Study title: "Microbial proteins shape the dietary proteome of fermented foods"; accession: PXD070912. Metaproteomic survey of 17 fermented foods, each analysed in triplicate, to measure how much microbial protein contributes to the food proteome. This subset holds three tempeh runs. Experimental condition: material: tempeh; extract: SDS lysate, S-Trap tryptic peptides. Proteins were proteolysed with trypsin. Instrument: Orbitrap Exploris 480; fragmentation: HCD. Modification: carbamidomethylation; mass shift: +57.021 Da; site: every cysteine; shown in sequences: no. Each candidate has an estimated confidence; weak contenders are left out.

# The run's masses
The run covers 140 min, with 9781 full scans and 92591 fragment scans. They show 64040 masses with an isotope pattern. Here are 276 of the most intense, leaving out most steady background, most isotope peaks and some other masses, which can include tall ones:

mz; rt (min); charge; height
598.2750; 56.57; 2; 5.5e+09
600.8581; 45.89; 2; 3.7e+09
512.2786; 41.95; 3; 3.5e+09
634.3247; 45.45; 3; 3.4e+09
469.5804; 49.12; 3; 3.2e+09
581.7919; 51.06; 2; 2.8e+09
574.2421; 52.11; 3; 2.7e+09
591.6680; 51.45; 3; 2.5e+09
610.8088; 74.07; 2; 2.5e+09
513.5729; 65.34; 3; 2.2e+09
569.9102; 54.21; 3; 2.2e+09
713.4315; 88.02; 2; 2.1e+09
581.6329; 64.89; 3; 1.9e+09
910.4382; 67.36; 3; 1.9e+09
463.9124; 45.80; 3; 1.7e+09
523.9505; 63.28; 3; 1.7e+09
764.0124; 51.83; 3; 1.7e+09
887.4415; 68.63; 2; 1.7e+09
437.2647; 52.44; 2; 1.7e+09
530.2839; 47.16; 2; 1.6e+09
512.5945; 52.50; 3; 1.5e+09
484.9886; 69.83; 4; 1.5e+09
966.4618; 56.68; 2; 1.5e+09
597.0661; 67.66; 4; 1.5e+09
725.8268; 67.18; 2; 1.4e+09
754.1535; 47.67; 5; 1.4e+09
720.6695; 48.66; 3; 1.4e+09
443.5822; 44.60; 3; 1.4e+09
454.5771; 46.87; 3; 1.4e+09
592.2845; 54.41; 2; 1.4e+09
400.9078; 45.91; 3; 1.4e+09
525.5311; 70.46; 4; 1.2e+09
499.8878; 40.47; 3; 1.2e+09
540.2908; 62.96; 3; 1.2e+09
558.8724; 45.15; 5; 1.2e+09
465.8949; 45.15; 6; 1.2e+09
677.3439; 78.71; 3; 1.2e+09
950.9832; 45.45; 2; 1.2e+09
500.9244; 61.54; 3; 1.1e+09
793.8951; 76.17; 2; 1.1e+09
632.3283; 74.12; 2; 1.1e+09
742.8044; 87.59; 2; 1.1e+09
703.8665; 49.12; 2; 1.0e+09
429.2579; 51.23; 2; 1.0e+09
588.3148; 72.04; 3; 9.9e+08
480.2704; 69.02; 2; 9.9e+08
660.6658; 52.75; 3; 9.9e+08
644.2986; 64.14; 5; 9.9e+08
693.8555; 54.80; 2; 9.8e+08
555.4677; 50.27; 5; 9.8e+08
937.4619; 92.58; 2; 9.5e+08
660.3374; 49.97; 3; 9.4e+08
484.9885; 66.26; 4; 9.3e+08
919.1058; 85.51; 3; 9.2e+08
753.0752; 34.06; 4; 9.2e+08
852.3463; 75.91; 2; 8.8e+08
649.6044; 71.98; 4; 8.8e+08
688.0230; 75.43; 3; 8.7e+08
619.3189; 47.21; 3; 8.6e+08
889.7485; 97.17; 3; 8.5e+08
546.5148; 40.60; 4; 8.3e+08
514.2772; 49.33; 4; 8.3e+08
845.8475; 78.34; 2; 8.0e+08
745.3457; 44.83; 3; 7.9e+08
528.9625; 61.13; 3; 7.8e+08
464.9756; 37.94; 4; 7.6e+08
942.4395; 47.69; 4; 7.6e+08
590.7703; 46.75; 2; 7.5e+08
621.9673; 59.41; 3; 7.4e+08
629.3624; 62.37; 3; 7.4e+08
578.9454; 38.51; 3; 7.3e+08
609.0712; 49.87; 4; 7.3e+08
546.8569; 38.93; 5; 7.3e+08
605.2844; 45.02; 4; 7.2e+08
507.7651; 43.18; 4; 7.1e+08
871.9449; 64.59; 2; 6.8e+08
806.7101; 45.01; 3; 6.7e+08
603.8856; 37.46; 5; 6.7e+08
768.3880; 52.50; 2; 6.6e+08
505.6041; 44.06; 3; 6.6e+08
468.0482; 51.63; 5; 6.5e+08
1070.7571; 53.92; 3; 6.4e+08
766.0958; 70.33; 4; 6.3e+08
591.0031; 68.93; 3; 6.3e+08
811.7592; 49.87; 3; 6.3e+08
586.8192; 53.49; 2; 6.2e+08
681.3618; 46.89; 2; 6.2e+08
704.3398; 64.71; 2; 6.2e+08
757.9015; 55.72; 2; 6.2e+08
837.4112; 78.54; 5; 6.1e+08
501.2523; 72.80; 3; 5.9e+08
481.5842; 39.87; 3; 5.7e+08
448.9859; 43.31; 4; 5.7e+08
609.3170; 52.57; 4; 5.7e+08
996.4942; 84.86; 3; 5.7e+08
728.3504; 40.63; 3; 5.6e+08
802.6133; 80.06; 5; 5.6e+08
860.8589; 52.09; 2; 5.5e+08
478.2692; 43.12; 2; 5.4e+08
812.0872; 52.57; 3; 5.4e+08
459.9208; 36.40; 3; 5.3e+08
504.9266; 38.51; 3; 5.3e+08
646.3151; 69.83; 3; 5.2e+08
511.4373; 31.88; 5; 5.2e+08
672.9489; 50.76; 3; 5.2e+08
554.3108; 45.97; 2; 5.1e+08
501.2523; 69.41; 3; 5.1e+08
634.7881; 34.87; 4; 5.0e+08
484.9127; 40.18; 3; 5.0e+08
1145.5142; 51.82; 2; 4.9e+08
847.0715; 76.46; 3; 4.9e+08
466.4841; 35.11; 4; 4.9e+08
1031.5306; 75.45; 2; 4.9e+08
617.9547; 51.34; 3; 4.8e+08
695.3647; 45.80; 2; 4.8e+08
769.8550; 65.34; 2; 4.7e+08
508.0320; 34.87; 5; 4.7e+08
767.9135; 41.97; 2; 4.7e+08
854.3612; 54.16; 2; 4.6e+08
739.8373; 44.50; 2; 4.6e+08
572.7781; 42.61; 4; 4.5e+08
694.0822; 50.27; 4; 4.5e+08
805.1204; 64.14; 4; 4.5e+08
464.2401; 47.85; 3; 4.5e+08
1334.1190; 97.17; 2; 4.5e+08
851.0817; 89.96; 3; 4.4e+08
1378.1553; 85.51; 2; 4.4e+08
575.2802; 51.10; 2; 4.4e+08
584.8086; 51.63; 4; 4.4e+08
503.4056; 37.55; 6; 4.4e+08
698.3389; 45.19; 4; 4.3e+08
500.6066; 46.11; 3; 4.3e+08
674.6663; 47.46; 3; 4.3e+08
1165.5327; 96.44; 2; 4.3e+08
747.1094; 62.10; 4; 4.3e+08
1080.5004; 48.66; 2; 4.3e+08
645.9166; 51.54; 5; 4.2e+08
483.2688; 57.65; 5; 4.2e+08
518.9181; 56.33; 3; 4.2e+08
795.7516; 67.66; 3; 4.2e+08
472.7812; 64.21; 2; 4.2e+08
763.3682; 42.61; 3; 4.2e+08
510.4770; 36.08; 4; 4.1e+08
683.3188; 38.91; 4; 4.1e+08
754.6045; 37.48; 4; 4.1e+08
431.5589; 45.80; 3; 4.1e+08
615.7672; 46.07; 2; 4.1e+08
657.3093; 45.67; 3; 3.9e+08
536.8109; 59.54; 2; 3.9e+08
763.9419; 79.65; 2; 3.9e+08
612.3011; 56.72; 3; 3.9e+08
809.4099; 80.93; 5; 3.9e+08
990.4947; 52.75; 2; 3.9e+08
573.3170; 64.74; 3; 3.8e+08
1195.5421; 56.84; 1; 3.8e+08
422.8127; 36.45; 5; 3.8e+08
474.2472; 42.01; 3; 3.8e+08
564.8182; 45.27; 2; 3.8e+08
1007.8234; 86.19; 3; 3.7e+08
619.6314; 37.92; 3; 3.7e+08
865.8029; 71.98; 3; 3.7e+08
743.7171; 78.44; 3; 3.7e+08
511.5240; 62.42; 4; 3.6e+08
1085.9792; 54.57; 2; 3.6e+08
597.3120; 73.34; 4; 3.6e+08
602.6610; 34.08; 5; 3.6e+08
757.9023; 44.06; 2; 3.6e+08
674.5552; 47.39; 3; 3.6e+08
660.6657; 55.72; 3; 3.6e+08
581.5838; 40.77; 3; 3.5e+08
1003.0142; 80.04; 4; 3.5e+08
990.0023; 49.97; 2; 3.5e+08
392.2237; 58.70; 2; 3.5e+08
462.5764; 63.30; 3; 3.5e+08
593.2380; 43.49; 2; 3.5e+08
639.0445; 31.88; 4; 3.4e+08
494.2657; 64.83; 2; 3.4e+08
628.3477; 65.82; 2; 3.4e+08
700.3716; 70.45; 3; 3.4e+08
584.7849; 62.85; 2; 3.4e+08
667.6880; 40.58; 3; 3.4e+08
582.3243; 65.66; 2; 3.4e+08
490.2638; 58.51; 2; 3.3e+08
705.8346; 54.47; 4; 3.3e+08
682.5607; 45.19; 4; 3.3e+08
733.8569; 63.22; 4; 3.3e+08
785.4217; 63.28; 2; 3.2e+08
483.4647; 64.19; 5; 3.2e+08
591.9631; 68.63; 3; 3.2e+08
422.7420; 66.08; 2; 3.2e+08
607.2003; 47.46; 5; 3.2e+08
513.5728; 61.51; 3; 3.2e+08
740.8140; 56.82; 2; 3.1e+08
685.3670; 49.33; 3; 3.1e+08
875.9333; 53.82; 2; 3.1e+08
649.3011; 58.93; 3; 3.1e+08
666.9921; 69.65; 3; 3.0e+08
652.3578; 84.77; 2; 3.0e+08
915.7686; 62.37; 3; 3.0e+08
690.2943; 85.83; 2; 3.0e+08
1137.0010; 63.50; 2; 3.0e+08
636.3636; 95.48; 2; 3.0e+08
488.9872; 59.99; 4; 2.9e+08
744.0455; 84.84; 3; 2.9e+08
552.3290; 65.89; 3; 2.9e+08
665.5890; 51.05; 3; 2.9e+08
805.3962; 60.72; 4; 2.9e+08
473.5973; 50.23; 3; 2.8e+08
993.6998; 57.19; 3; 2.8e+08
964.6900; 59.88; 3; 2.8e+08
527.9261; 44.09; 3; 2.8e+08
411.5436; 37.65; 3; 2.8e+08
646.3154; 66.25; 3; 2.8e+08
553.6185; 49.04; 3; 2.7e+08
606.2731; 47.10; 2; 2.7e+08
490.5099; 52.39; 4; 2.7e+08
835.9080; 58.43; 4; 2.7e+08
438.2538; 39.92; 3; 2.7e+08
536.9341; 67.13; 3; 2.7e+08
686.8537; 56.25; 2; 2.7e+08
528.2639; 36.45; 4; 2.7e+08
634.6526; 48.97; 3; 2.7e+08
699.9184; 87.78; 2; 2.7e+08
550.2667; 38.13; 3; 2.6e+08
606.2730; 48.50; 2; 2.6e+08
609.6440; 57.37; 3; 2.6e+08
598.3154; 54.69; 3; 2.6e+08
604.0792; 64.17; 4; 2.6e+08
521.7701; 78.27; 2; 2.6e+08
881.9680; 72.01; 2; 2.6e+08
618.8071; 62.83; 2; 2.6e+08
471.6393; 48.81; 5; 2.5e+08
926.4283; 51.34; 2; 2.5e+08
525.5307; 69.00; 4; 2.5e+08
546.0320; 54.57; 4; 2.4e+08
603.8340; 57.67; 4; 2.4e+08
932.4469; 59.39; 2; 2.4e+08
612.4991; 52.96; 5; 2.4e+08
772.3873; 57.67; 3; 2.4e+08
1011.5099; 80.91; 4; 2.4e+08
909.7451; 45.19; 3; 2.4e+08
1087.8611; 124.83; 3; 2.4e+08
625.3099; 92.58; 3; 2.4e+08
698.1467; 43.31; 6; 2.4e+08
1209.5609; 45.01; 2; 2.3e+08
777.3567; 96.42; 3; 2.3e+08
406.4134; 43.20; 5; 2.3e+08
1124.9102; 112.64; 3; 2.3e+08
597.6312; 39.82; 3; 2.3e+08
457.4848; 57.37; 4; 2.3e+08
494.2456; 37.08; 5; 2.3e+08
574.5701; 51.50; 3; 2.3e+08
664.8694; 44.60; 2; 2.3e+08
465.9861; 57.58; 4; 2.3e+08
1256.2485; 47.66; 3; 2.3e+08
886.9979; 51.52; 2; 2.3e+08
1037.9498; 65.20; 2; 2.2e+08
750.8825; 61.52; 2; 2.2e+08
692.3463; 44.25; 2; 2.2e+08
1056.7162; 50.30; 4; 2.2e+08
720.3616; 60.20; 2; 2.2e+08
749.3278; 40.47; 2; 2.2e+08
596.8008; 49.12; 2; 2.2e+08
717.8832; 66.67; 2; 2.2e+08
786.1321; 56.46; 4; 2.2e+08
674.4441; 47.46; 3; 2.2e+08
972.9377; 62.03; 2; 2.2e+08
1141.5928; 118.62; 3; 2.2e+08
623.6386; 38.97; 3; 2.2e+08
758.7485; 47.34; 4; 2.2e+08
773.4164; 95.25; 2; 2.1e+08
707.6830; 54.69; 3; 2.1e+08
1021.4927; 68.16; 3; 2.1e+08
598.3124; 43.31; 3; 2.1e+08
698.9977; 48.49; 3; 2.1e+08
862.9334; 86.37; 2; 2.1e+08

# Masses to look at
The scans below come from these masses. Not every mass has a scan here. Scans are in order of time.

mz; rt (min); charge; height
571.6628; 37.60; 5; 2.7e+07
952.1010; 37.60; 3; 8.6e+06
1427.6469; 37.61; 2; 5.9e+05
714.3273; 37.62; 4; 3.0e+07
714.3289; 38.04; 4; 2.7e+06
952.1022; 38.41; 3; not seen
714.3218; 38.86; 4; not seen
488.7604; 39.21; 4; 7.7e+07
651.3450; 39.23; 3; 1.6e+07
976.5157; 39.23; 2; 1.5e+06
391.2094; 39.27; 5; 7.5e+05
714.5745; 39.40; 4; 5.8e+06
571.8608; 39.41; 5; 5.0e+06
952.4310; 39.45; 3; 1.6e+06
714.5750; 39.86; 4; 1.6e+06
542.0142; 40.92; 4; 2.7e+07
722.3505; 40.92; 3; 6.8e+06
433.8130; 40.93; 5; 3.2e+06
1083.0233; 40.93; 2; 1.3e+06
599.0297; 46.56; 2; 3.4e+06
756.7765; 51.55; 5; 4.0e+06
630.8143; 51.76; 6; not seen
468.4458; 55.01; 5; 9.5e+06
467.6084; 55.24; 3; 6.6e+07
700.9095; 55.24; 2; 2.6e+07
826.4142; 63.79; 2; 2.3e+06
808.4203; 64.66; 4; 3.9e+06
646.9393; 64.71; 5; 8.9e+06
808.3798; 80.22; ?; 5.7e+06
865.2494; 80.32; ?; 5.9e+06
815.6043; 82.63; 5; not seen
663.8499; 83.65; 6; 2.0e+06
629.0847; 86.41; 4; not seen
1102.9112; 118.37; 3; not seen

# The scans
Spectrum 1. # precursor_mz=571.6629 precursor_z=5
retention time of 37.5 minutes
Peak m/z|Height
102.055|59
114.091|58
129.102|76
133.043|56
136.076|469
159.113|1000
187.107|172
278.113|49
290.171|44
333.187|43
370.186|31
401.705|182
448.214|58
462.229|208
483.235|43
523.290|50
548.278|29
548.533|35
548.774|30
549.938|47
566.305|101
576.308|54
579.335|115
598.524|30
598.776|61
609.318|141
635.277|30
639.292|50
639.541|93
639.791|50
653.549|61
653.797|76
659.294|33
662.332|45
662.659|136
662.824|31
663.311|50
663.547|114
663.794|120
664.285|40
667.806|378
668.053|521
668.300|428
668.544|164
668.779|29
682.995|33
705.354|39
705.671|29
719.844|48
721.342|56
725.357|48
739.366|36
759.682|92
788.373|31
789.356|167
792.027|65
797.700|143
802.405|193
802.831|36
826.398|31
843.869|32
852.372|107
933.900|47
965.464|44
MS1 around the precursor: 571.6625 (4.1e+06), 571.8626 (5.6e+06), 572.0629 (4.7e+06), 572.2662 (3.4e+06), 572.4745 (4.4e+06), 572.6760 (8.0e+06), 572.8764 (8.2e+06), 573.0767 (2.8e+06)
Ranked matches:
1. SVGGYNDDTNKQHDTTGVYPEKDTGR: 99%
Annotated peaks: 333.187 y3 | 448.214 y4 | 576.308 y5 | 705.354 y6 | 802.405 y7 | 401.705 y7++ | 965.464 y8 | 483.235 y8++ | 662.332 y12++ | 719.844 y13++ | 788.373 y14++ | 682.995 y18+++ | 721.342 y19+++ | 759.682 y20+++ | 797.700 y21+++ | 187.107 b2 | 159.113 a2 | 278.113 internal-GGY | 102.055 E immonium | 136.076 Y immonium
Likely also present: RGM[Oxidation]AIEDPSCPHGIR (3+), giving 579.335 y5 | 739.366 y6 | 789.356 b7 | 826.398 y7

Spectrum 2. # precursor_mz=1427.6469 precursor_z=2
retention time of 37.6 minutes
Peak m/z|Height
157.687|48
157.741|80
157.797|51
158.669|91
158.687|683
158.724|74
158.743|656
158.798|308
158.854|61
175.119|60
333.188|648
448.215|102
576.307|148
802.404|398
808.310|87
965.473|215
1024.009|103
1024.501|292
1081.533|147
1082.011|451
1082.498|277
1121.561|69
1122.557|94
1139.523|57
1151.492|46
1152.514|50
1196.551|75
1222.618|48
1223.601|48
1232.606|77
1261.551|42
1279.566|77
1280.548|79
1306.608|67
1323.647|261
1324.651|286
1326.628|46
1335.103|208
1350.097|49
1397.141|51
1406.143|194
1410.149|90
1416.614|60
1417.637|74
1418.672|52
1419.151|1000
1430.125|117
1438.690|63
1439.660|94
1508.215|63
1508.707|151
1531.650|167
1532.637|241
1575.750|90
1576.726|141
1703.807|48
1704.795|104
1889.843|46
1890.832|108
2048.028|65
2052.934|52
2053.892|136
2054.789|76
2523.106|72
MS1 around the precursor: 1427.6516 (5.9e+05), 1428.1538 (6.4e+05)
Same neutral mass as scan 1, in a different charge state and at about the same time. The peaks in common include scan 1's y3, y4, y5, y7 and y8.
Ranked matches:
1. SVGGYNDDTNKQHDTTGVYPEKDTGR: 99%
Annotated peaks: 175.119 y1 | 333.188 y3 | 448.215 y4 | 576.307 y5 | 802.404 y7 | 965.473 y8 | 1121.561 y10 | 1222.618 y11 | 1323.647 y12 | 1438.690 y13 | 1575.750 y14 | 1703.807 y15 | 1024.009 y18++ | 808.310 b8 | 1151.492 b11 | 1279.566 b12 | 1416.614 b13 | 1531.650 b14 | 1889.843 b18 | 1261.551 b23++ | 1306.608 y12-NH3 | 1419.151 precursor-NH3++ | 1122.557 y10 isotope | 1324.651 y12 isotope

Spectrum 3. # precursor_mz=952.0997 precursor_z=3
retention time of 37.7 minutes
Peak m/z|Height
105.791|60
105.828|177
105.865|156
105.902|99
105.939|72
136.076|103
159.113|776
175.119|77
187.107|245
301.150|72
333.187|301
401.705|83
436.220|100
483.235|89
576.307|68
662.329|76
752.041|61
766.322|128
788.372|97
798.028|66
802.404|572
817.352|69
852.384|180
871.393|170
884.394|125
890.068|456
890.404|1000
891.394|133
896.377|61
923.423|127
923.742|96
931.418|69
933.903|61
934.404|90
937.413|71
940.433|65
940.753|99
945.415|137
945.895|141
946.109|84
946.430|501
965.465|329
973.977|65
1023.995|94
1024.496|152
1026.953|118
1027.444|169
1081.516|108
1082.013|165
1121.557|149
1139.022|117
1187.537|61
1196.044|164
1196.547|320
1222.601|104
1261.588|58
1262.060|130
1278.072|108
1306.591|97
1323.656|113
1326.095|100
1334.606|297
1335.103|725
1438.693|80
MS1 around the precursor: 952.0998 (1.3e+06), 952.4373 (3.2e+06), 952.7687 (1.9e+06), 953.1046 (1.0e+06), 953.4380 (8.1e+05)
Same neutral mass as scan 1, in a different charge state and at about the same time. Recurring here: that scan's y3, y5, y7, y7++, y8, y8++, y12++ and y14++.
Ranked matches:
1. SVGGYNDDTNKQHDTTGVYPEKDTGR: 99%
Annotated peaks: 175.119 y1 | 333.187 y3 | 576.307 y5 | 802.404 y7 | 401.705 y7++ | 965.465 y8 | 483.235 y8++ | 1121.557 y10 | 1222.601 y11 | 1323.656 y12 | 662.329 y12++ | 1438.693 y13 | 788.372 y14++ | 1023.995 y18++ | 1081.516 y19++ | 1139.022 y20++ | 1196.044 y21++ | 1334.606 y24++ | 890.068 y24+++ | 187.107 b2 | 301.150 b4 | 766.322 b14++ | 945.415 b18++ | 1026.953 b19++ | 1187.537 y21-NH3++ | 1326.095 y24-NH3++ | 159.113 a2 | 946.430 precursor-NH3+++ | 136.076 Y immonium | 890.404 y24+++ isotope | 1024.496 y18++ isotope | 1082.013 y19++ isotope | 1196.547 y21++ isotope | 1335.103 y24++ isotope

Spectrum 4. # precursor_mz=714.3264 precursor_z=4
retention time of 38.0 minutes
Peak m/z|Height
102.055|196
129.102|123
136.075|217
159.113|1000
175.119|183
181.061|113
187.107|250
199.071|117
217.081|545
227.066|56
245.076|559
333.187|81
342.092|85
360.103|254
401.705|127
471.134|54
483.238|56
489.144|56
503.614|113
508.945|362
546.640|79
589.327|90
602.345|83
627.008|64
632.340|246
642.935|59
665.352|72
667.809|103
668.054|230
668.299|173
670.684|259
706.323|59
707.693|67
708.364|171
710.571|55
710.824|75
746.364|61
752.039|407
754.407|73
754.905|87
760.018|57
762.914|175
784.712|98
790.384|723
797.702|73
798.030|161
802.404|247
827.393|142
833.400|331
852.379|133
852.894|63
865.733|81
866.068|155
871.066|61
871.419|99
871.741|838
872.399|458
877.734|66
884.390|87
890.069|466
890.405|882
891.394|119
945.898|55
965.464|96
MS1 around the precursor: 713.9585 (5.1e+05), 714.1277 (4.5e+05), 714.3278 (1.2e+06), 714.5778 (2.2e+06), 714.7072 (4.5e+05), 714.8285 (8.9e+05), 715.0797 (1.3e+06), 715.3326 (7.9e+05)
The same neutral mass as scan 3, in a different charge state and at about the same time. Recurring here: scan 3's b2, y1, y3, y7, y7++, y8, y8++ and y24+++.
Ranked matches:
1. SVGGYNDDTNKQHDTTGVYPEKDTGR: 90%
Annotated peaks: 175.119 y1 | 333.187 y3 | 802.404 y7 | 401.705 y7++ | 965.464 y8 | 483.238 y8++ | 797.702 y21+++ | 871.066 y23+++ | 890.069 y24+++ | 187.107 b2 | 159.113 a2 | 102.055 E immonium | 136.075 Y immonium | 798.030 y21+++ isotope | 890.405 y24+++ isotope

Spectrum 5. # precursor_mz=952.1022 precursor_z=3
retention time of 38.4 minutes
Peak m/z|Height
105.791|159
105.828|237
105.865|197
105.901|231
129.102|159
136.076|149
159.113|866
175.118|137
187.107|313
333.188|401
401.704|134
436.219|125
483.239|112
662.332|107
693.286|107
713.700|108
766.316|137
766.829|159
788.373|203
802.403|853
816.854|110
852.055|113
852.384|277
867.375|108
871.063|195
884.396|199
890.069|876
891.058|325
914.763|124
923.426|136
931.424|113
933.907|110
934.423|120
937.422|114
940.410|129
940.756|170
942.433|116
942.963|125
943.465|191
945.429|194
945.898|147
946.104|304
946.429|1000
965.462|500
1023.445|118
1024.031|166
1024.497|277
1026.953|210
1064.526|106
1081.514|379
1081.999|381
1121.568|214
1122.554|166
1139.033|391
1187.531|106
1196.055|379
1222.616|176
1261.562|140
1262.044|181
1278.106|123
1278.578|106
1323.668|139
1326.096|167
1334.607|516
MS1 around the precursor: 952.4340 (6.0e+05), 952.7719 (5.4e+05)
Same neutral mass as scan 2, at another charge. The peaks in common include that scan's b23++, y1, y3, y7, y8, y10, y11 and y12.
Ranked matches:
1. SVGGYNDDTNKQHDTTGVYPEKDTGR: 99%
Annotated peaks: 175.118 y1 | 333.188 y3 | 802.403 y7 | 401.704 y7++ | 965.462 y8 | 483.239 y8++ | 1064.526 y9 | 1121.568 y10 | 1222.616 y11 | 1323.668 y12 | 662.332 y12++ | 788.373 y14++ | 1081.514 y19++ | 1139.033 y20++ | 1196.055 y21++ | 871.063 y23+++ | 1334.607 y24++ | 890.069 y24+++ | 187.107 b2 | 693.286 b7 | 766.316 b14++ | 816.854 b15++ | 867.375 b16++ | 945.429 b18++ | 1026.953 b19++ | 1261.562 b23++ | 1187.531 y21-NH3++ | 1326.096 y24-NH3++ | 159.113 a2 | 946.104 precursor-H2O+++ | 946.429 precursor-NH3+++ | 136.076 Y immonium

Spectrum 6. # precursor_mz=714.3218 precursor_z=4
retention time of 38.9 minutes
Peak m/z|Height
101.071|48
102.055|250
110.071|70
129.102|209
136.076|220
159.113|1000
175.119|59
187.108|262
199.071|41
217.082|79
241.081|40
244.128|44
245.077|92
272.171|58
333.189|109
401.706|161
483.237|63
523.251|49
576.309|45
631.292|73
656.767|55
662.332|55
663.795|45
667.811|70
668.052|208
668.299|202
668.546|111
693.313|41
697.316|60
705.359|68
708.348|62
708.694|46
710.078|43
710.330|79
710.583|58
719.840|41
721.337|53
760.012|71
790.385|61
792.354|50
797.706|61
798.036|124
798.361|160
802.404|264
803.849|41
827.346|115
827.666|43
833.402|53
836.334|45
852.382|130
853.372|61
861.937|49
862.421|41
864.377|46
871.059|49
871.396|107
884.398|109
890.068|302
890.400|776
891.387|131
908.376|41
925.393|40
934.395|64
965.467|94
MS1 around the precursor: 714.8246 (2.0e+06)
The same precursor as scan 4. The peaks in common include scan 4's y3, y7, y7++, y8, y8++, y21+++, y23+++ and y24+++.
Ranked matches:
1. SVGGYNDDTNKQHDTTGVYPEKDTGR: 90%
Annotated peaks: 175.119 y1 | 333.189 y3 | 576.309 y5 | 705.359 y6 | 802.404 y7 | 401.706 y7++ | 965.467 y8 | 483.237 y8++ | 662.332 y12++ | 719.840 y13++ | 721.337 y19+++ | 797.706 y21+++ | 871.059 y23+++ | 890.068 y24+++ | 187.108 b2 | 244.128 b3 | 159.113 a2 | 199.071 internal-DT-H2O | 217.082 internal-DT | 101.071 Q immonium | 102.055 E immonium | 110.071 H immonium | 136.076 Y immonium | 798.036 y21+++ isotope | 871.396 y23+++ isotope | 890.400 y24+++ isotope

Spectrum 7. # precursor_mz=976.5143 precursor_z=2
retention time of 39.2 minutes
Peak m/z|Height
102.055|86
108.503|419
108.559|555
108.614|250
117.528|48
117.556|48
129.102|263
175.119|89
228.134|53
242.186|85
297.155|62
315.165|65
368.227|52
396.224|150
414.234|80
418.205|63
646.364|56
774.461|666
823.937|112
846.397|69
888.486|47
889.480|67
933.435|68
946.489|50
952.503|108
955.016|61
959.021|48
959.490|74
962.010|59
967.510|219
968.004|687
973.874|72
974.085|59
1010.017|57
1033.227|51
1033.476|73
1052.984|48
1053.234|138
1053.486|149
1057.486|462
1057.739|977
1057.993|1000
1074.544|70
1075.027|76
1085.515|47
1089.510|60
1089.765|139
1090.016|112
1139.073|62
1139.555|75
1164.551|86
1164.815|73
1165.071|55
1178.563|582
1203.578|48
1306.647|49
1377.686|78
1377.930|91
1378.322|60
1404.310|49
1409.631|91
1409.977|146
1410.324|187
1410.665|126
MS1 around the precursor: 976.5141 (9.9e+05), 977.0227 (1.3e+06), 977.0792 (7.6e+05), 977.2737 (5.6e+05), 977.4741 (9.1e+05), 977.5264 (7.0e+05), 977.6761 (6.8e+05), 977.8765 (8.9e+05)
Ranked matches:
1. SSSRKTISSEDKPFNLR: 90%
Annotated peaks: 175.119 y1 | 646.364 y5 | 774.461 y6 | 889.480 y7 | 418.205 b4 | 1178.563 b11 | 1306.647 b12 | 967.510 precursor-H2O++ | 968.004 precursor-NH3++ | 102.055 E immonium

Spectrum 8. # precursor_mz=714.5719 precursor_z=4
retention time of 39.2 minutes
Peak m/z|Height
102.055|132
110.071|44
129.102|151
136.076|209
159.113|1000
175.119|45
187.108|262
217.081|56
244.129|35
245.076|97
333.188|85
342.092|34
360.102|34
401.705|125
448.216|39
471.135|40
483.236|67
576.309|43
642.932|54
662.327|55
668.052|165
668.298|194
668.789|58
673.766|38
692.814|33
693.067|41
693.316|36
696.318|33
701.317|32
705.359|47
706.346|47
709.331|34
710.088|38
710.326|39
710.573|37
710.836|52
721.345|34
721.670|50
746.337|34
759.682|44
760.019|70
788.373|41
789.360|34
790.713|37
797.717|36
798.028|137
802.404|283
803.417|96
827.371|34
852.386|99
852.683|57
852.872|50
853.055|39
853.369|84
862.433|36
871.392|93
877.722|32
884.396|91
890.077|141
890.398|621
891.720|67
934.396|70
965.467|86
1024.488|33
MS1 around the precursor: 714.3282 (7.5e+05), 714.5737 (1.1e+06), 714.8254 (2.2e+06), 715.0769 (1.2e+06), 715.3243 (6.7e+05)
Relative to scan 5, this peptide measures about 0.97 Da heavier. The peaks in common include that scan's y1, y3, y7, y7++, y8, y8++, y12++ and y14++. Moved by the same mass, divided by the ion's charge: scan 5's y23+++ to 871.392, y24+++ to 890.398.
Ranked matches:
1. SVGGYNDDTN[Deamidated]KQHDTTGVYPEKDTGR: 65%
2. SVGGYNDDTNKQ[Deamidated]HDTTGVYPEKDTGR: 15%
3. SVGGYN[Deamidated]DDTNKQHDTTGVYPEKDTGR: 10%
These differ only in where the modification sits.
Annotated peaks under the best match: 175.119 y1 | 333.188 y3 | 448.216 y4 | 576.309 y5 | 705.359 y6 | 802.404 y7 | 401.705 y7++ | 965.467 y8 | 483.236 y8++ | 662.327 y12++ | 788.373 y14++ | 1024.488 y18++ | 721.670 y19+++ | 760.019 y20+++ | 798.028 y21+++ | 852.386 y22+++ | 871.392 y23+++ | 890.398 y24+++ | 668.052 y24++++ | 692.814 y25++++ | 187.108 b2 | 244.129 b3 | 710.836 y13-H2O++ | 159.113 a2 | 217.081 internal-DT | 102.055 E immonium | 110.071 H immonium | 136.076 Y immonium | 668.298 y24++++ isotope | 693.067 y25++++ isotope | 693.316 y25++++ 2nd isotope

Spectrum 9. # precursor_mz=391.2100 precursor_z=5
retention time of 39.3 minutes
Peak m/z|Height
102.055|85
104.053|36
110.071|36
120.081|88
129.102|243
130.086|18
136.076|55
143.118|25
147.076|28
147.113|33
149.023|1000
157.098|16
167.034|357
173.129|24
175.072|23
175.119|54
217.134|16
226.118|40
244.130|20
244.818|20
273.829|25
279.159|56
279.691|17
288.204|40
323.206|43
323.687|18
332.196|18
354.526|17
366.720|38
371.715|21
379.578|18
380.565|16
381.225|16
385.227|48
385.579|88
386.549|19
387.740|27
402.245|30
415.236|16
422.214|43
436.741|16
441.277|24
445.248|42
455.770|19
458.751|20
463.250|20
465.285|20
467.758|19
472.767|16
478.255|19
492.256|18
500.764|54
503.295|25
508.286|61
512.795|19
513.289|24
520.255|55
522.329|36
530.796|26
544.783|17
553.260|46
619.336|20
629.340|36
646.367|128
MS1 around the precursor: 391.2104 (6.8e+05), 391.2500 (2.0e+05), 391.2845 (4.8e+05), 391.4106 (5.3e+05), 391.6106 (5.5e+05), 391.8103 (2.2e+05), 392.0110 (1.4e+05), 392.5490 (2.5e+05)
Ranked matches:
1. SSSRKTISSEDKPFNLR: 99%
Annotated peaks: 175.119 y1 | 288.204 y2 | 402.245 y3 | 646.367 y5 | 323.687 y5++ | 445.248 y7++ | 175.072 b2 | 500.764 y8-H2O++ | 629.340 b6-H2O | 371.715 b7-H2O++ | 458.751 b9-H2O++ | 147.076 a2 | 102.055 E immonium | 120.081 F immonium

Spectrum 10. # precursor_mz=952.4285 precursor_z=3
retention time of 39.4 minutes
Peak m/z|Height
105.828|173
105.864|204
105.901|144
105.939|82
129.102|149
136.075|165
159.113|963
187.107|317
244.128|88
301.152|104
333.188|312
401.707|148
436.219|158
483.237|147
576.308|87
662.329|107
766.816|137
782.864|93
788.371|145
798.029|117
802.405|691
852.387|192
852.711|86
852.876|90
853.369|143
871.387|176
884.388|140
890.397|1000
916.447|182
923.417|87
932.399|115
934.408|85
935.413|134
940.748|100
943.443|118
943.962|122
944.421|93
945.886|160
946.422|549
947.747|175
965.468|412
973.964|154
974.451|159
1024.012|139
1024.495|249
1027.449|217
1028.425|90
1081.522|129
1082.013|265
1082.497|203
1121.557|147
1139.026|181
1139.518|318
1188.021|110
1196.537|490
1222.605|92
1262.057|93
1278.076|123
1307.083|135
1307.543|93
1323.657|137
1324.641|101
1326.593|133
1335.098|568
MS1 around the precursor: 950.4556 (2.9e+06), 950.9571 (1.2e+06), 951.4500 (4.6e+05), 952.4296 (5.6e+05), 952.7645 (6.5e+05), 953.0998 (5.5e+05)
Relative to scan 5, the neutral mass is about 0.98 Da heavier. Shared peaks include that scan's y7++, y8, y8++, y10, y11, y12, y12++ and y14++. Moved by the same mass, divided by the ion's charge: that scan's b14++ to 766.816, b19++ to 1027.449, b23++ to 1262.057, y19++ to 1082.013, y20++ to 1139.518.
Ranked matches:
1. SVGGYNDDTN[Deamidated]KQHDTTGVYPEKDTGR: 90%
2. SVGGYN[Deamidated]DDTNKQHDTTGVYPEKDTGR: 5%
These differ only in where the modification sits.
Annotated peaks under the best match: 333.188 y3 | 576.308 y5 | 802.405 y7 | 401.707 y7++ | 965.468 y8 | 483.237 y8++ | 1121.557 y10 | 1222.605 y11 | 1323.657 y12 | 662.329 y12++ | 788.371 y14++ | 916.447 y16++ | 973.964 y17++ | 1024.495 y18++ | 1082.013 y19++ | 1139.518 y20++ | 1196.537 y21++ | 1278.076 y22++ | 871.387 y23+++ | 1335.098 y24++ | 890.397 y24+++ | 923.417 y25+++ | 187.107 b2 | 244.128 b3 | 301.152 b4 | 766.816 b14++ | 1027.449 b19++ | 1262.057 b23++ | 1188.021 y21-NH3++ | 1326.593 y24-NH3++ | 159.113 a2 | 946.422 precursor-H2O+++ | 136.075 Y immonium

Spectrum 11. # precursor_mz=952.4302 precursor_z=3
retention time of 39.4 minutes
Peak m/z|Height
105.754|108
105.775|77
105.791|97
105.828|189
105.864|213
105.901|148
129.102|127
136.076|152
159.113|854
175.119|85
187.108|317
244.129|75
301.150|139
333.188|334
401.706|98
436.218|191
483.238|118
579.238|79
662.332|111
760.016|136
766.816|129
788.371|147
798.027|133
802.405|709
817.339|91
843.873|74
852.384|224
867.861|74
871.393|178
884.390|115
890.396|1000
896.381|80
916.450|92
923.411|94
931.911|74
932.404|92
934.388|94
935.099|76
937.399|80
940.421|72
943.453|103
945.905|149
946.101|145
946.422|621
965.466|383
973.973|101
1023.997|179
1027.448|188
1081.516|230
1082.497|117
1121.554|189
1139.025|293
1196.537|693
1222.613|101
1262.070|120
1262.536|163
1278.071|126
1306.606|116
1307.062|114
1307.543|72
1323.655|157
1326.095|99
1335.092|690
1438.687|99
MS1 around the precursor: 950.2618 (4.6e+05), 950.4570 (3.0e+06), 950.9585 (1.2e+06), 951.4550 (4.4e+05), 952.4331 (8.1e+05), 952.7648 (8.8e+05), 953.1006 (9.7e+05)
Same precursor as scan 10 and at about the same time. A modification may sit on another residue here, which would move the fragments between the two sites. The peaks in common include scan 10's y12++, y14++, y16++, y21++, y22++, y23+++, y24++ and y24+++.
Ranked matches:
1. SVGGYN[Deamidated]DDTNKQHDTTGVYPEKDTGR: 99%
Annotated peaks: 175.119 y1 | 333.188 y3 | 802.405 y7 | 401.706 y7++ | 965.466 y8 | 483.238 y8++ | 1121.554 y10 | 1222.613 y11 | 1323.655 y12 | 662.332 y12++ | 1438.687 y13 | 788.371 y14++ | 916.450 y16++ | 1023.997 y18++ | 1081.516 y19++ | 1139.025 y20++ | 1196.537 y21++ | 1278.071 y22++ | 871.393 y23+++ | 1335.092 y24++ | 890.396 y24+++ | 187.108 b2 | 244.129 b3 | 301.150 b4 | 579.238 b6 | 766.816 b14++ | 817.339 b15++ | 867.861 b16++ | 896.381 b17++ | 945.905 b18++ | 1027.448 b19++ | 1326.095 y24-H2O++ | 1262.536 b12-H2O | 937.399 b18-NH3++ | 159.113 a2 | 946.422 precursor-H2O+++ | 136.076 Y immonium

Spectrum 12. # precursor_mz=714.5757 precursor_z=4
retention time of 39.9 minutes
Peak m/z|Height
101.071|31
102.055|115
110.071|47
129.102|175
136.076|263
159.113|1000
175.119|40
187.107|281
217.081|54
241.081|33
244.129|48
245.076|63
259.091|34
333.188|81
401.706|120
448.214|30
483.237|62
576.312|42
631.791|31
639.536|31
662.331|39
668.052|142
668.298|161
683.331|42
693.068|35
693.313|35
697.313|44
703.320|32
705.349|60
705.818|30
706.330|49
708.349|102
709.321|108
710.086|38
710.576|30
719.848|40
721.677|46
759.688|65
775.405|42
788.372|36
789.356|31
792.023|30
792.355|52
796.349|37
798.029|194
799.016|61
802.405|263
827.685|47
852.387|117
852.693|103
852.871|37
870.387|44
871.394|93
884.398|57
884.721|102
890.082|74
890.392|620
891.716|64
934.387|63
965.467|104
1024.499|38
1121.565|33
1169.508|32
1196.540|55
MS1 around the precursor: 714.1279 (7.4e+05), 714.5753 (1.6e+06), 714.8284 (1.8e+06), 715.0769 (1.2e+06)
Ranked matches:
1. SVGGYNDDTN[Deamidated]KQHDTTGVYPEKDTGR: 45%
2. SVGGYN[Deamidated]DDTNKQHDTTGVYPEKDTGR: 20%
3. SVGGYNDDTNKQHDTTGVYPEKDTGR picked at isotope +1: 15%
4. SVGGYNDDTNKQ[Deamidated]HDTTGVYPEKDTGR: 15%
Annotated peaks under the best match: 175.119 y1 | 333.188 y3 | 448.214 y4 | 576.312 y5 | 705.349 y6 | 802.405 y7 | 401.706 y7++ | 965.467 y8 | 483.237 y8++ | 1121.565 y10 | 662.331 y12++ | 719.848 y13++ | 788.372 y14++ | 852.387 y15++ | 1024.499 y18++ | 683.331 y18+++ | 721.677 y19+++ | 1196.540 y21++ | 798.029 y21+++ | 871.394 y23+++ | 890.392 y24+++ | 668.052 y24++++ | 187.107 b2 | 244.129 b3 | 159.113 a2 | 217.081 internal-DT | 101.071 Q immonium | 102.055 E immonium | 110.071 H immonium | 136.076 Y immonium | 668.298 y24++++ isotope

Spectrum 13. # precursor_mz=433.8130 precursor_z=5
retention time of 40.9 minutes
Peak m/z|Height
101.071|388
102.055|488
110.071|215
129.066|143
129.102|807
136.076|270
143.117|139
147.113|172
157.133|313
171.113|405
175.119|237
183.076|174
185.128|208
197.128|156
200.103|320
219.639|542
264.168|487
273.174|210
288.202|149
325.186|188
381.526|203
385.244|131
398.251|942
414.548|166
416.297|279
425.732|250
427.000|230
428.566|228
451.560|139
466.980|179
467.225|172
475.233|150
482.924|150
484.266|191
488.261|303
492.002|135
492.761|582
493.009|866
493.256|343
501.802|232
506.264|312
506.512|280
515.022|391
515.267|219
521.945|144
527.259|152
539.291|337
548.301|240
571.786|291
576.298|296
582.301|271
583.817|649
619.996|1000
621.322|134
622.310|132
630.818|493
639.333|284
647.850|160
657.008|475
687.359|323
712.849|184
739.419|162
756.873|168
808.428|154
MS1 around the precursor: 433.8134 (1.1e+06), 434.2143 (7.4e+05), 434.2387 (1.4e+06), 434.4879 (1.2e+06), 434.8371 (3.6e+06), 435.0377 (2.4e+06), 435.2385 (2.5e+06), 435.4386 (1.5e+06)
Ranked matches:
1. NSVHLEDEVSKETSGDYKK: 90%
Annotated peaks: 147.113 y1 | 219.639 y3++ | 571.786 y10++ | 381.526 y10+++ | 621.322 y11++ | 414.548 y11+++ | 622.310 y16+++ | 129.102 y1-H2O | 102.055 E immonium | 110.071 H immonium | 136.076 Y immonium

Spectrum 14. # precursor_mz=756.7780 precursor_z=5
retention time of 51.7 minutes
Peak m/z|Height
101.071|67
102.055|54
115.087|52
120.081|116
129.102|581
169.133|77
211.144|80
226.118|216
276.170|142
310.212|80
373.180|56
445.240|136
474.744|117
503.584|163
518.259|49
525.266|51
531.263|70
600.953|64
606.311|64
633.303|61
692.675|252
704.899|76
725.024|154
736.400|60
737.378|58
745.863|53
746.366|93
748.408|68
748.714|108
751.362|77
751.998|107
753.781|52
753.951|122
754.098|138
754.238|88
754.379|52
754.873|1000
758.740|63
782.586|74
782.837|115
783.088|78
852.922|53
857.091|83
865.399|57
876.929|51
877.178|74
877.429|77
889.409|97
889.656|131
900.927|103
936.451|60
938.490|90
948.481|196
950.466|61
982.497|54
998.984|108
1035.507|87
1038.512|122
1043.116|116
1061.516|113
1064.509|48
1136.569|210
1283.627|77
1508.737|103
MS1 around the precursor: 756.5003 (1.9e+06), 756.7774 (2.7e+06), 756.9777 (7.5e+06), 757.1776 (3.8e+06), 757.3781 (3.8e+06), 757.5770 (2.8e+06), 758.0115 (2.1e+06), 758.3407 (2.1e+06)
Ranked matches:
1. KFPPQQQQTQPGKEHAMNPVPQFTSPDYKPSNK: 90%
Annotated peaks: 445.240 y4 | 736.400 y6 | 948.481 y8 | 474.744 y8++ | 1035.507 y9 | 518.259 y9++ | 1136.569 y10 | 1283.627 y11 | 1508.737 y13 | 754.873 y13++ | 503.584 y13+++ | 857.091 y23+++ | 1061.516 y28+++ | 276.170 b2 | 606.311 b10++ | 1038.512 b18++ | 692.675 b18+++ | 725.024 b19+++ | 129.102 y1-H2O | 745.863 y13-H2O++ | 746.366 y13-NH3++ | 226.118 internal-PQ | 101.071 Q immonium | 102.055 E immonium | 120.081 F immonium

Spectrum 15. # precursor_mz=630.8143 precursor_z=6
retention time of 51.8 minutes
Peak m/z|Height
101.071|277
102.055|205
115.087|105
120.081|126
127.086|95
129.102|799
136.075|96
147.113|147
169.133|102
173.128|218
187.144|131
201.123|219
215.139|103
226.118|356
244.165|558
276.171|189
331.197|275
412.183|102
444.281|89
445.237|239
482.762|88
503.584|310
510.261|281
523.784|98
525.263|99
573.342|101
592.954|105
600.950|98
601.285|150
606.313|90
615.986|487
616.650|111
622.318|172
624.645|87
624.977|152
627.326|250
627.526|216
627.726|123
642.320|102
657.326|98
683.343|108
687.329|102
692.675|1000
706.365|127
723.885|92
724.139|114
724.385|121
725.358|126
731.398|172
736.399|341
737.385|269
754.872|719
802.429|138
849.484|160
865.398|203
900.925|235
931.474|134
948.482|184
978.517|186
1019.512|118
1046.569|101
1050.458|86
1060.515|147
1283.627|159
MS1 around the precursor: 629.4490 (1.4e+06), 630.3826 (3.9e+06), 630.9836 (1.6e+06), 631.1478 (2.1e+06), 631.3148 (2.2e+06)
The same neutral mass as scan 14, at another charge and at about the same time. The peaks in common include scan 14's b10++, b18+++, y4, y6, y8, y11, y13++ and y13+++.
Ranked matches:
1. KFPPQQQQTQPGKEHAMNPVPQFTSPDYKPSNK: 90%
Annotated peaks: 147.113 y1 | 445.237 y4 | 736.399 y6 | 948.482 y8 | 1283.627 y11 | 642.320 y11++ | 754.872 y13++ | 503.584 y13+++ | 276.171 b2 | 606.313 b10++ | 683.343 b12++ | 692.675 b18+++ | 129.102 y1-H2O | 101.071 Q immonium | 102.055 E immonium | 120.081 F immonium | 136.075 Y immonium

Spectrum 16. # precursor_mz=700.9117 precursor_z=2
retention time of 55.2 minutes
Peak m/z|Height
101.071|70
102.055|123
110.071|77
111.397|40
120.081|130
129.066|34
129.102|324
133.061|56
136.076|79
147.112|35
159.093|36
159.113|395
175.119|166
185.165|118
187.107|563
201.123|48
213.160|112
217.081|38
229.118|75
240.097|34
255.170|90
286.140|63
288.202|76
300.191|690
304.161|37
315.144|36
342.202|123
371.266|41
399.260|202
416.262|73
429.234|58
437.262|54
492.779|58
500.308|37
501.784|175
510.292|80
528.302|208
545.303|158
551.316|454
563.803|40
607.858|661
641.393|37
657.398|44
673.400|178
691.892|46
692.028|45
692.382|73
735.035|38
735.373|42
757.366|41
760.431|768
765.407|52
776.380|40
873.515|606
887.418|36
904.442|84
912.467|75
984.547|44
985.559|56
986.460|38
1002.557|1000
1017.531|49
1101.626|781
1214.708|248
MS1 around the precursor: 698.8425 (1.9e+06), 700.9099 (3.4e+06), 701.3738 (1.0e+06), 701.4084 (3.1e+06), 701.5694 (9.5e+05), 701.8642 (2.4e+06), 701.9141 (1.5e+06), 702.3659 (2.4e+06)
Ranked matches:
1. SVIVEISKEQIR: 99%
Annotated peaks: 175.119 y1 | 288.202 y2 | 416.262 y3 | 545.303 y4 | 673.400 y5 | 760.431 y6 | 873.515 y7 | 437.262 y7++ | 1002.557 y8 | 501.784 y8++ | 1101.626 y9 | 551.316 y9++ | 1214.708 y10 | 607.858 y10++ | 657.398 y11++ | 187.107 b2 | 300.191 b3 | 399.260 b4 | 528.302 b5 | 985.559 b9 | 984.547 y8-H2O | 492.779 y8-H2O++ | 510.292 b5-H2O | 159.113 a2 | 371.266 a4 | 500.308 a5 | 185.165 internal-VI-CO | 201.123 internal-IS | 213.160 internal-VI | 229.118 internal-VE | 342.202 internal-IVE | 429.234 internal-VEIS | 101.071 Q immonium | 102.055 E immonium

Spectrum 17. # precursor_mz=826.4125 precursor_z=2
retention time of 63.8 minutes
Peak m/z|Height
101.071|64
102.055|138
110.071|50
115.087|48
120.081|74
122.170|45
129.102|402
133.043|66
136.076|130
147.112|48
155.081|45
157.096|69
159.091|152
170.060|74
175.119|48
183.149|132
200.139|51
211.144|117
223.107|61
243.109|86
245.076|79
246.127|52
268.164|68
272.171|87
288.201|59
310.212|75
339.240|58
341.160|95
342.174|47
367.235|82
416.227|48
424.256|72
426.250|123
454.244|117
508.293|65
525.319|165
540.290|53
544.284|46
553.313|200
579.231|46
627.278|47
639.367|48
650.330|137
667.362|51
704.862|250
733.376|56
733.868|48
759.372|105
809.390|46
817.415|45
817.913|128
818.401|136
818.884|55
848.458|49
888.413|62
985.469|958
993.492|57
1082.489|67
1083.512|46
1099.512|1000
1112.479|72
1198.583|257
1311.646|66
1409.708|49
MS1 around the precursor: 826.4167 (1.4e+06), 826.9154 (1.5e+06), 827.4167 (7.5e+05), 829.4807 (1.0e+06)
Ranked matches:
1. WGPLVNPESQQGSPR: 99%
Annotated peaks: 175.119 y1 | 272.171 y2 | 416.227 y4 | 544.284 y5 | 759.372 y7 | 888.413 y8 | 985.469 y9 | 1099.512 y10 | 1198.583 y11 | 704.862 y13++ | 733.376 y14++ | 341.160 b3 | 454.244 b4 | 553.313 b5 | 667.362 b6 | 342.174 y3-NH3 | 1082.489 y10-NH3 | 650.330 b6-NH3 | 426.250 a4 | 525.319 a5 | 817.415 precursor-H2O++ | 155.081 internal-GP | 183.149 internal-PL-CO | 211.144 internal-PL | 268.164 internal-GPL | 310.212 internal-PLV | 367.235 internal-GPLV | 424.256 internal-PLVN | 101.071 Q immonium | 102.055 E immonium | 159.091 W immonium

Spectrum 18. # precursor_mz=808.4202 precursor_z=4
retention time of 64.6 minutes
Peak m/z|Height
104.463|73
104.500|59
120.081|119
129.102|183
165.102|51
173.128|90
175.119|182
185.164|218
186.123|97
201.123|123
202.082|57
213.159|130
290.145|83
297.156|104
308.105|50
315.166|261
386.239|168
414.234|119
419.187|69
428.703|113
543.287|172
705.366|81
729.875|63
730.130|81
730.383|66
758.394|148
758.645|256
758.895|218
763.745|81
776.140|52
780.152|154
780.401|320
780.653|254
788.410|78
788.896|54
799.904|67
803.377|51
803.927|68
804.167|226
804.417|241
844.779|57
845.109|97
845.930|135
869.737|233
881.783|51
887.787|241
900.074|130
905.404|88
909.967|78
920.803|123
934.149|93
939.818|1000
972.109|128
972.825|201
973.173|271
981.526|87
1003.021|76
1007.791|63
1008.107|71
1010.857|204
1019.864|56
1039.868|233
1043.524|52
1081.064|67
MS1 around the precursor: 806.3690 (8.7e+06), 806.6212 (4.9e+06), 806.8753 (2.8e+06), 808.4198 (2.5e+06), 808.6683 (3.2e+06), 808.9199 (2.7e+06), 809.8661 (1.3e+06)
Ranked matches:
1. ISNVGVEQDKGVSVKDYLVDKLRPGDEDR: 99%
Annotated peaks: 175.119 y1 | 290.145 y2 | 419.187 y3 | 543.287 y9++ | 788.410 y13++ | 845.930 y14++ | 1003.021 y17++ | 1081.064 y19++ | 763.745 y20+++ | 844.779 y22+++ | 887.787 y23+++ | 920.803 y24+++ | 939.818 y25+++ | 1010.857 y27+++ | 758.394 y27++++ | 1039.868 y28+++ | 780.152 y28++++ | 201.123 b2 | 315.166 b3 | 414.234 b4 | 909.967 b17++ | 297.156 b3-H2O | 173.128 a2 | 386.239 a4 | 803.927 precursor-H2O++++ | 804.167 precursor-NH3++++ | 185.164 internal-LV-CO | 186.123 internal-KG | 202.082 internal-SN | 213.159 internal-LV | 758.645 y27++++ isotope | 758.895 y27++++ 2nd isotope | 780.401 y28++++ isotope | 780.653 y28++++ 2nd isotope | 804.417 precursor-NH3++++ isotope | 845.109 y22+++ isotope

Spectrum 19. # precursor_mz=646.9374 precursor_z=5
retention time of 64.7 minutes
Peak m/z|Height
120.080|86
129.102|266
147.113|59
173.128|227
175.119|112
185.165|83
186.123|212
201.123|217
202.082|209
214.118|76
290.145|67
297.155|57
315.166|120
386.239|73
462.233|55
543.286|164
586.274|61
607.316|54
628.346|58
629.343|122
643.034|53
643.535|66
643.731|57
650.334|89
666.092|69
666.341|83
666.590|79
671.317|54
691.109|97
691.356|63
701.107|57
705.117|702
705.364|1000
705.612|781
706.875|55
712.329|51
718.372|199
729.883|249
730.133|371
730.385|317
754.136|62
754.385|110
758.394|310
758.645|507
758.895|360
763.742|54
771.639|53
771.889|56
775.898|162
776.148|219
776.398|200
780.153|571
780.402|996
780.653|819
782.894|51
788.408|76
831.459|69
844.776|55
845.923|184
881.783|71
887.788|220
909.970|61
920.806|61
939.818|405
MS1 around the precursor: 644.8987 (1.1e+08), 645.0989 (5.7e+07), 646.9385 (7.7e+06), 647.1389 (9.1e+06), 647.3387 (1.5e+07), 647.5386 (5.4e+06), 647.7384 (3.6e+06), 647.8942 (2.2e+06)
The same neutral mass as scan 18, in a different charge state and at about the same time. Recurring here: scan 18's y9++, y13++, y14++, y20+++, y22+++, y23+++, y24+++ and y25+++.
Ranked matches:
1. ISNVGVEQDKGVSVKDYLVDKLRPGDEDR: 99%
Annotated peaks: 175.119 y1 | 290.145 y2 | 543.286 y9++ | 650.334 y11++ | 788.408 y13++ | 845.923 y14++ | 763.742 y20+++ | 844.776 y22+++ | 887.788 y23+++ | 920.806 y24+++ | 939.818 y25+++ | 201.123 b2 | 315.166 b3 | 706.875 b14++ | 909.970 b17++ | 297.155 b3-H2O | 173.128 a2 | 643.535 precursor-NH3^5 | 643.731 precursor-NH3^5 isotope

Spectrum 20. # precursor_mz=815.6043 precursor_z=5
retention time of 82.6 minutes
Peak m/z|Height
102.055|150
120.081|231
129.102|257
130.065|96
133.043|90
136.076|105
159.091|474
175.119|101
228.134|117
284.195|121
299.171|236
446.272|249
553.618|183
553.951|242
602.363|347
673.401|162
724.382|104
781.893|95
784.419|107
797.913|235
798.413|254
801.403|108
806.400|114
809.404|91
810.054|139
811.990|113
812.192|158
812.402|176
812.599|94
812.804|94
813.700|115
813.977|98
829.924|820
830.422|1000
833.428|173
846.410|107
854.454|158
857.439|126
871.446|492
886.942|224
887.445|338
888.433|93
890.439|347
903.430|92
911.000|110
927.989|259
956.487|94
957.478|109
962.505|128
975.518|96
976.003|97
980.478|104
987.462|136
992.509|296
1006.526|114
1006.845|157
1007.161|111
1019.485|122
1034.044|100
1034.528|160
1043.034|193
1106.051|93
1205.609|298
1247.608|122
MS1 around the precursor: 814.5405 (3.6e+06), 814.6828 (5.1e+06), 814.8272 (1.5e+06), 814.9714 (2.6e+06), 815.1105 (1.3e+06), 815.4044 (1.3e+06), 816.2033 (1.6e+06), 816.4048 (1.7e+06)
Ranked matches:
1. LNALKPDNRIESEGGFIETWNQNNKPFQCAGVALSR: 40%
Annotated peaks: 175.119 y1 | 446.272 y4 | 602.363 y6 | 673.401 y7 | 833.428 y8 | 1205.609 y11 | 724.382 y13++ | 846.410 y22+++ | 228.134 b2 | 299.171 b3 | 797.913 b15++ | 871.446 b16++ | 927.989 b17++ | 992.509 b18++ | 1043.034 b19++ | 1034.528 b19-NH3++ | 284.195 internal-VAL | 102.055 E immonium | 120.081 F immonium | 133.043 C(cam) immonium | 159.091 W immonium | 798.413 b15++ isotope

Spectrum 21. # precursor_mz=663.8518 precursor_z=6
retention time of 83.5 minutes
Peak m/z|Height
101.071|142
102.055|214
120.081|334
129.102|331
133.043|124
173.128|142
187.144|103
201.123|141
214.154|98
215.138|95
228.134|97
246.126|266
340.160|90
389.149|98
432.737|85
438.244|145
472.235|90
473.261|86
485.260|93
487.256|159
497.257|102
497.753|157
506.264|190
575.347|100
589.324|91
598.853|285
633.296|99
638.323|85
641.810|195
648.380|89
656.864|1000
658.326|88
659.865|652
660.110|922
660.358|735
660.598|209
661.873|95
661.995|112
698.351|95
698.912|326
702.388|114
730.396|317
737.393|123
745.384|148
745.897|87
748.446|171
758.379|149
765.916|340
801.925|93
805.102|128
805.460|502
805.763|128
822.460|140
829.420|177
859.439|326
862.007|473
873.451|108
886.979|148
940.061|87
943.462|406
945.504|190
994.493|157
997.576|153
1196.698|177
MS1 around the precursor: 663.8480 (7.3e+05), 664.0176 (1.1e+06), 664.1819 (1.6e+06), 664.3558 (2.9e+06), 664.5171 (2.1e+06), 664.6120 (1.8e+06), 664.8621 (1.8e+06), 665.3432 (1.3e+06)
Ranked matches:
1. FRLPEDANPNQISCTLENGVLNVTVPKVEKKPENK: 90%
Annotated peaks: 487.256 y4 | 1196.698 y10 | 598.853 y10++ | 648.380 y11++ | 698.912 y12++ | 748.446 y13++ | 805.460 y14++ | 862.007 y15++ | 940.061 y17++ | 758.379 b6 | 829.420 b7 | 943.462 b8 | 472.235 b8++ | 641.810 b11++ | 698.351 b12++ | 129.102 y1-H2O | 633.296 b11-NH3++ | 340.160 internal-PNQ | 101.071 Q immonium | 102.055 E immonium | 120.081 F immonium | 133.043 C(cam) immonium

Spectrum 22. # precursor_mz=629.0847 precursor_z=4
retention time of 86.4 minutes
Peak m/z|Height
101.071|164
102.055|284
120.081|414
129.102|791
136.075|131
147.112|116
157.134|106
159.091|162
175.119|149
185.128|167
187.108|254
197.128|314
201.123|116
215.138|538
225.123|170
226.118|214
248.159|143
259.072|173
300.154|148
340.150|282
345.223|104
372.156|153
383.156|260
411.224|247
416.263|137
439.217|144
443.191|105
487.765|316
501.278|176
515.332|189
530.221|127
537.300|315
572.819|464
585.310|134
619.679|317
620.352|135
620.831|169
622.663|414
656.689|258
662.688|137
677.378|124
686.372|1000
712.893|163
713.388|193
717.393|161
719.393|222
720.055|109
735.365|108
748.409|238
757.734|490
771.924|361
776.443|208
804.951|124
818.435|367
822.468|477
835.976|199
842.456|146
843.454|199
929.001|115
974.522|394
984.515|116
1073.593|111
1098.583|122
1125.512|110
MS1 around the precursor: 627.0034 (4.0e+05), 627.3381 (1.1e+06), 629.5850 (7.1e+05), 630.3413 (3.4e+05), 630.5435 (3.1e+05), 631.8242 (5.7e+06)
Ranked matches:
1. ELDVAEWKGDLLAVGVTEKDVAR: 99%
Annotated peaks: 175.119 y1 | 345.223 y3 | 717.393 y6 | 818.435 y7 | 974.522 y9 | 487.765 y9++ | 1073.593 y10 | 537.300 y10++ | 572.819 y11++ | 771.924 y15++ | 835.976 y16++ | 929.001 y17++ | 619.679 y17+++ | 662.688 y18+++ | 686.372 y19+++ | 719.393 y20+++ | 757.734 y21+++ | 620.352 y12-H2O++ | 984.515 y18-H2O++ | 225.123 b2-H2O | 340.150 b3-H2O | 439.217 b4-H2O | 1125.512 b10-H2O | 102.055 a1 | 215.138 a2 | 157.134 internal-LA-CO | 185.128 internal-LA | 201.123 internal-VT | 300.154 internal-VAE | 159.091 W immonium

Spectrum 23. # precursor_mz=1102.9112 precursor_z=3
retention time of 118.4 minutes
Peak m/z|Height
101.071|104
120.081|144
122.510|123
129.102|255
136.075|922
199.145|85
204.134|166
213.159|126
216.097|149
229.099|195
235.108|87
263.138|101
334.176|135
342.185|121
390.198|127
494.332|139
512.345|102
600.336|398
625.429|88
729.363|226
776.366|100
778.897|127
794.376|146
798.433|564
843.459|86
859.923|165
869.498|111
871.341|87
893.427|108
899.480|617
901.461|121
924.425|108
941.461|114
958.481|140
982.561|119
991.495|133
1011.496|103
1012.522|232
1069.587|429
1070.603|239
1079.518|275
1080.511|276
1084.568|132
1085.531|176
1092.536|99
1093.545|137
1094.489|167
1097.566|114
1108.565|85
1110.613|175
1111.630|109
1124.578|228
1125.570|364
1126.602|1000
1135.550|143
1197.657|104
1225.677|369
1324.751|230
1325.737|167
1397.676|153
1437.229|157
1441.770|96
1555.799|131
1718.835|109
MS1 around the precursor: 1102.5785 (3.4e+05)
Ranked matches:
1. VLLSVLDELQGSEDGYYVVVGGITPTPLGEGK picked at isotope +2: 85%
Annotated peaks: 204.134 y2 | 390.198 y4 | 600.336 y6 | 798.433 y8 | 899.480 y9 | 1069.587 y11 | 1126.602 y12 | 1225.677 y13 | 1324.751 y14 | 213.159 b2 | 512.345 b5 | 625.429 b6 | 869.498 b8 | 1555.799 b15 | 1718.835 b16 | 129.102 y1-H2O | 342.185 y7-H2O++ | 494.332 b5-H2O | 199.145 internal-VV | 263.138 internal-YV | 101.071 Q immonium | 136.075 Y immonium

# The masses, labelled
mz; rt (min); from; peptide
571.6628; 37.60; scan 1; SVGGYNDDTNKQHDTTGVYPEKDTGR
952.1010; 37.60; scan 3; SVGGYNDDTNKQHDTTGVYPEKDTGR
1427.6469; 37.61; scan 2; SVGGYNDDTNKQHDTTGVYPEKDTGR
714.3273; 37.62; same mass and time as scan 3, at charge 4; SVGGYNDDTNKQHDTTGVYPEKDTGR
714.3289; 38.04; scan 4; SVGGYNDDTNKQHDTTGVYPEKDTGR
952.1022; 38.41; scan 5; SVGGYNDDTNKQHDTTGVYPEKDTGR
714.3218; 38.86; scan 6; SVGGYNDDTNKQHDTTGVYPEKDTGR
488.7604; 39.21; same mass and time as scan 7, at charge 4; SSSRKTISSEDKPFNLR
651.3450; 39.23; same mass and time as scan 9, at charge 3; SSSRKTISSEDKPFNLR
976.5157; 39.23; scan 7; SSSRKTISSEDKPFNLR
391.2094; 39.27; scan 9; SSSRKTISSEDKPFNLR
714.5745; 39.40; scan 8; SVGGYNDDTN[Deamidated]KQHDTTGVYPEKDTGR (site uncertain)
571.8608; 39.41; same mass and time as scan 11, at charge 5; SVGGYN[Deamidated]DDTNKQHDTTGVYPEKDTGR
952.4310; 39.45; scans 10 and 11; SVGGYN[Deamidated]DDTNKQHDTTGVYPEKDTGR
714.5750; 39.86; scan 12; SVGGYNDDTN[Deamidated]KQHDTTGVYPEKDTGR (modification uncertain)
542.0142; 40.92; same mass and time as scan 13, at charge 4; NSVHLEDEVSKETSGDYKK
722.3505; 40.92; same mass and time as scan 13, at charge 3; NSVHLEDEVSKETSGDYKK
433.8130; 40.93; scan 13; NSVHLEDEVSKETSGDYKK
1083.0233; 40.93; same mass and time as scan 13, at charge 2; NSVHLEDEVSKETSGDYKK
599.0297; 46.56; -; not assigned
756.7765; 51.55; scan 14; KFPPQQQQTQPGKEHAMNPVPQFTSPDYKPSNK
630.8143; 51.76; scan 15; KFPPQQQQTQPGKEHAMNPVPQFTSPDYKPSNK
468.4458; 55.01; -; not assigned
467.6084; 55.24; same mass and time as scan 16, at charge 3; SVIVEISKEQIR
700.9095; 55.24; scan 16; SVIVEISKEQIR
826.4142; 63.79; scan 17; WGPLVNPESQQGSPR
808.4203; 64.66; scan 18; ISNVGVEQDKGVSVKDYLVDKLRPGDEDR
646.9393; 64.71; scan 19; ISNVGVEQDKGVSVKDYLVDKLRPGDEDR
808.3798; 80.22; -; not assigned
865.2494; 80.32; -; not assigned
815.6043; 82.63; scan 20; LNALKPDNRIESEGGFIETWNQNNKPFQCAGVALSR (only a guess)
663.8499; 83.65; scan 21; FRLPEDANPNQISCTLENGVLNVTVPKVEKKPENK
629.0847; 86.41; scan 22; ELDVAEWKGDLLAVGVTEKDVAR
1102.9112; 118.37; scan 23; VLLSVLDELQGSEDGYYVVVGGITPTPLGEGK picked at isotope +2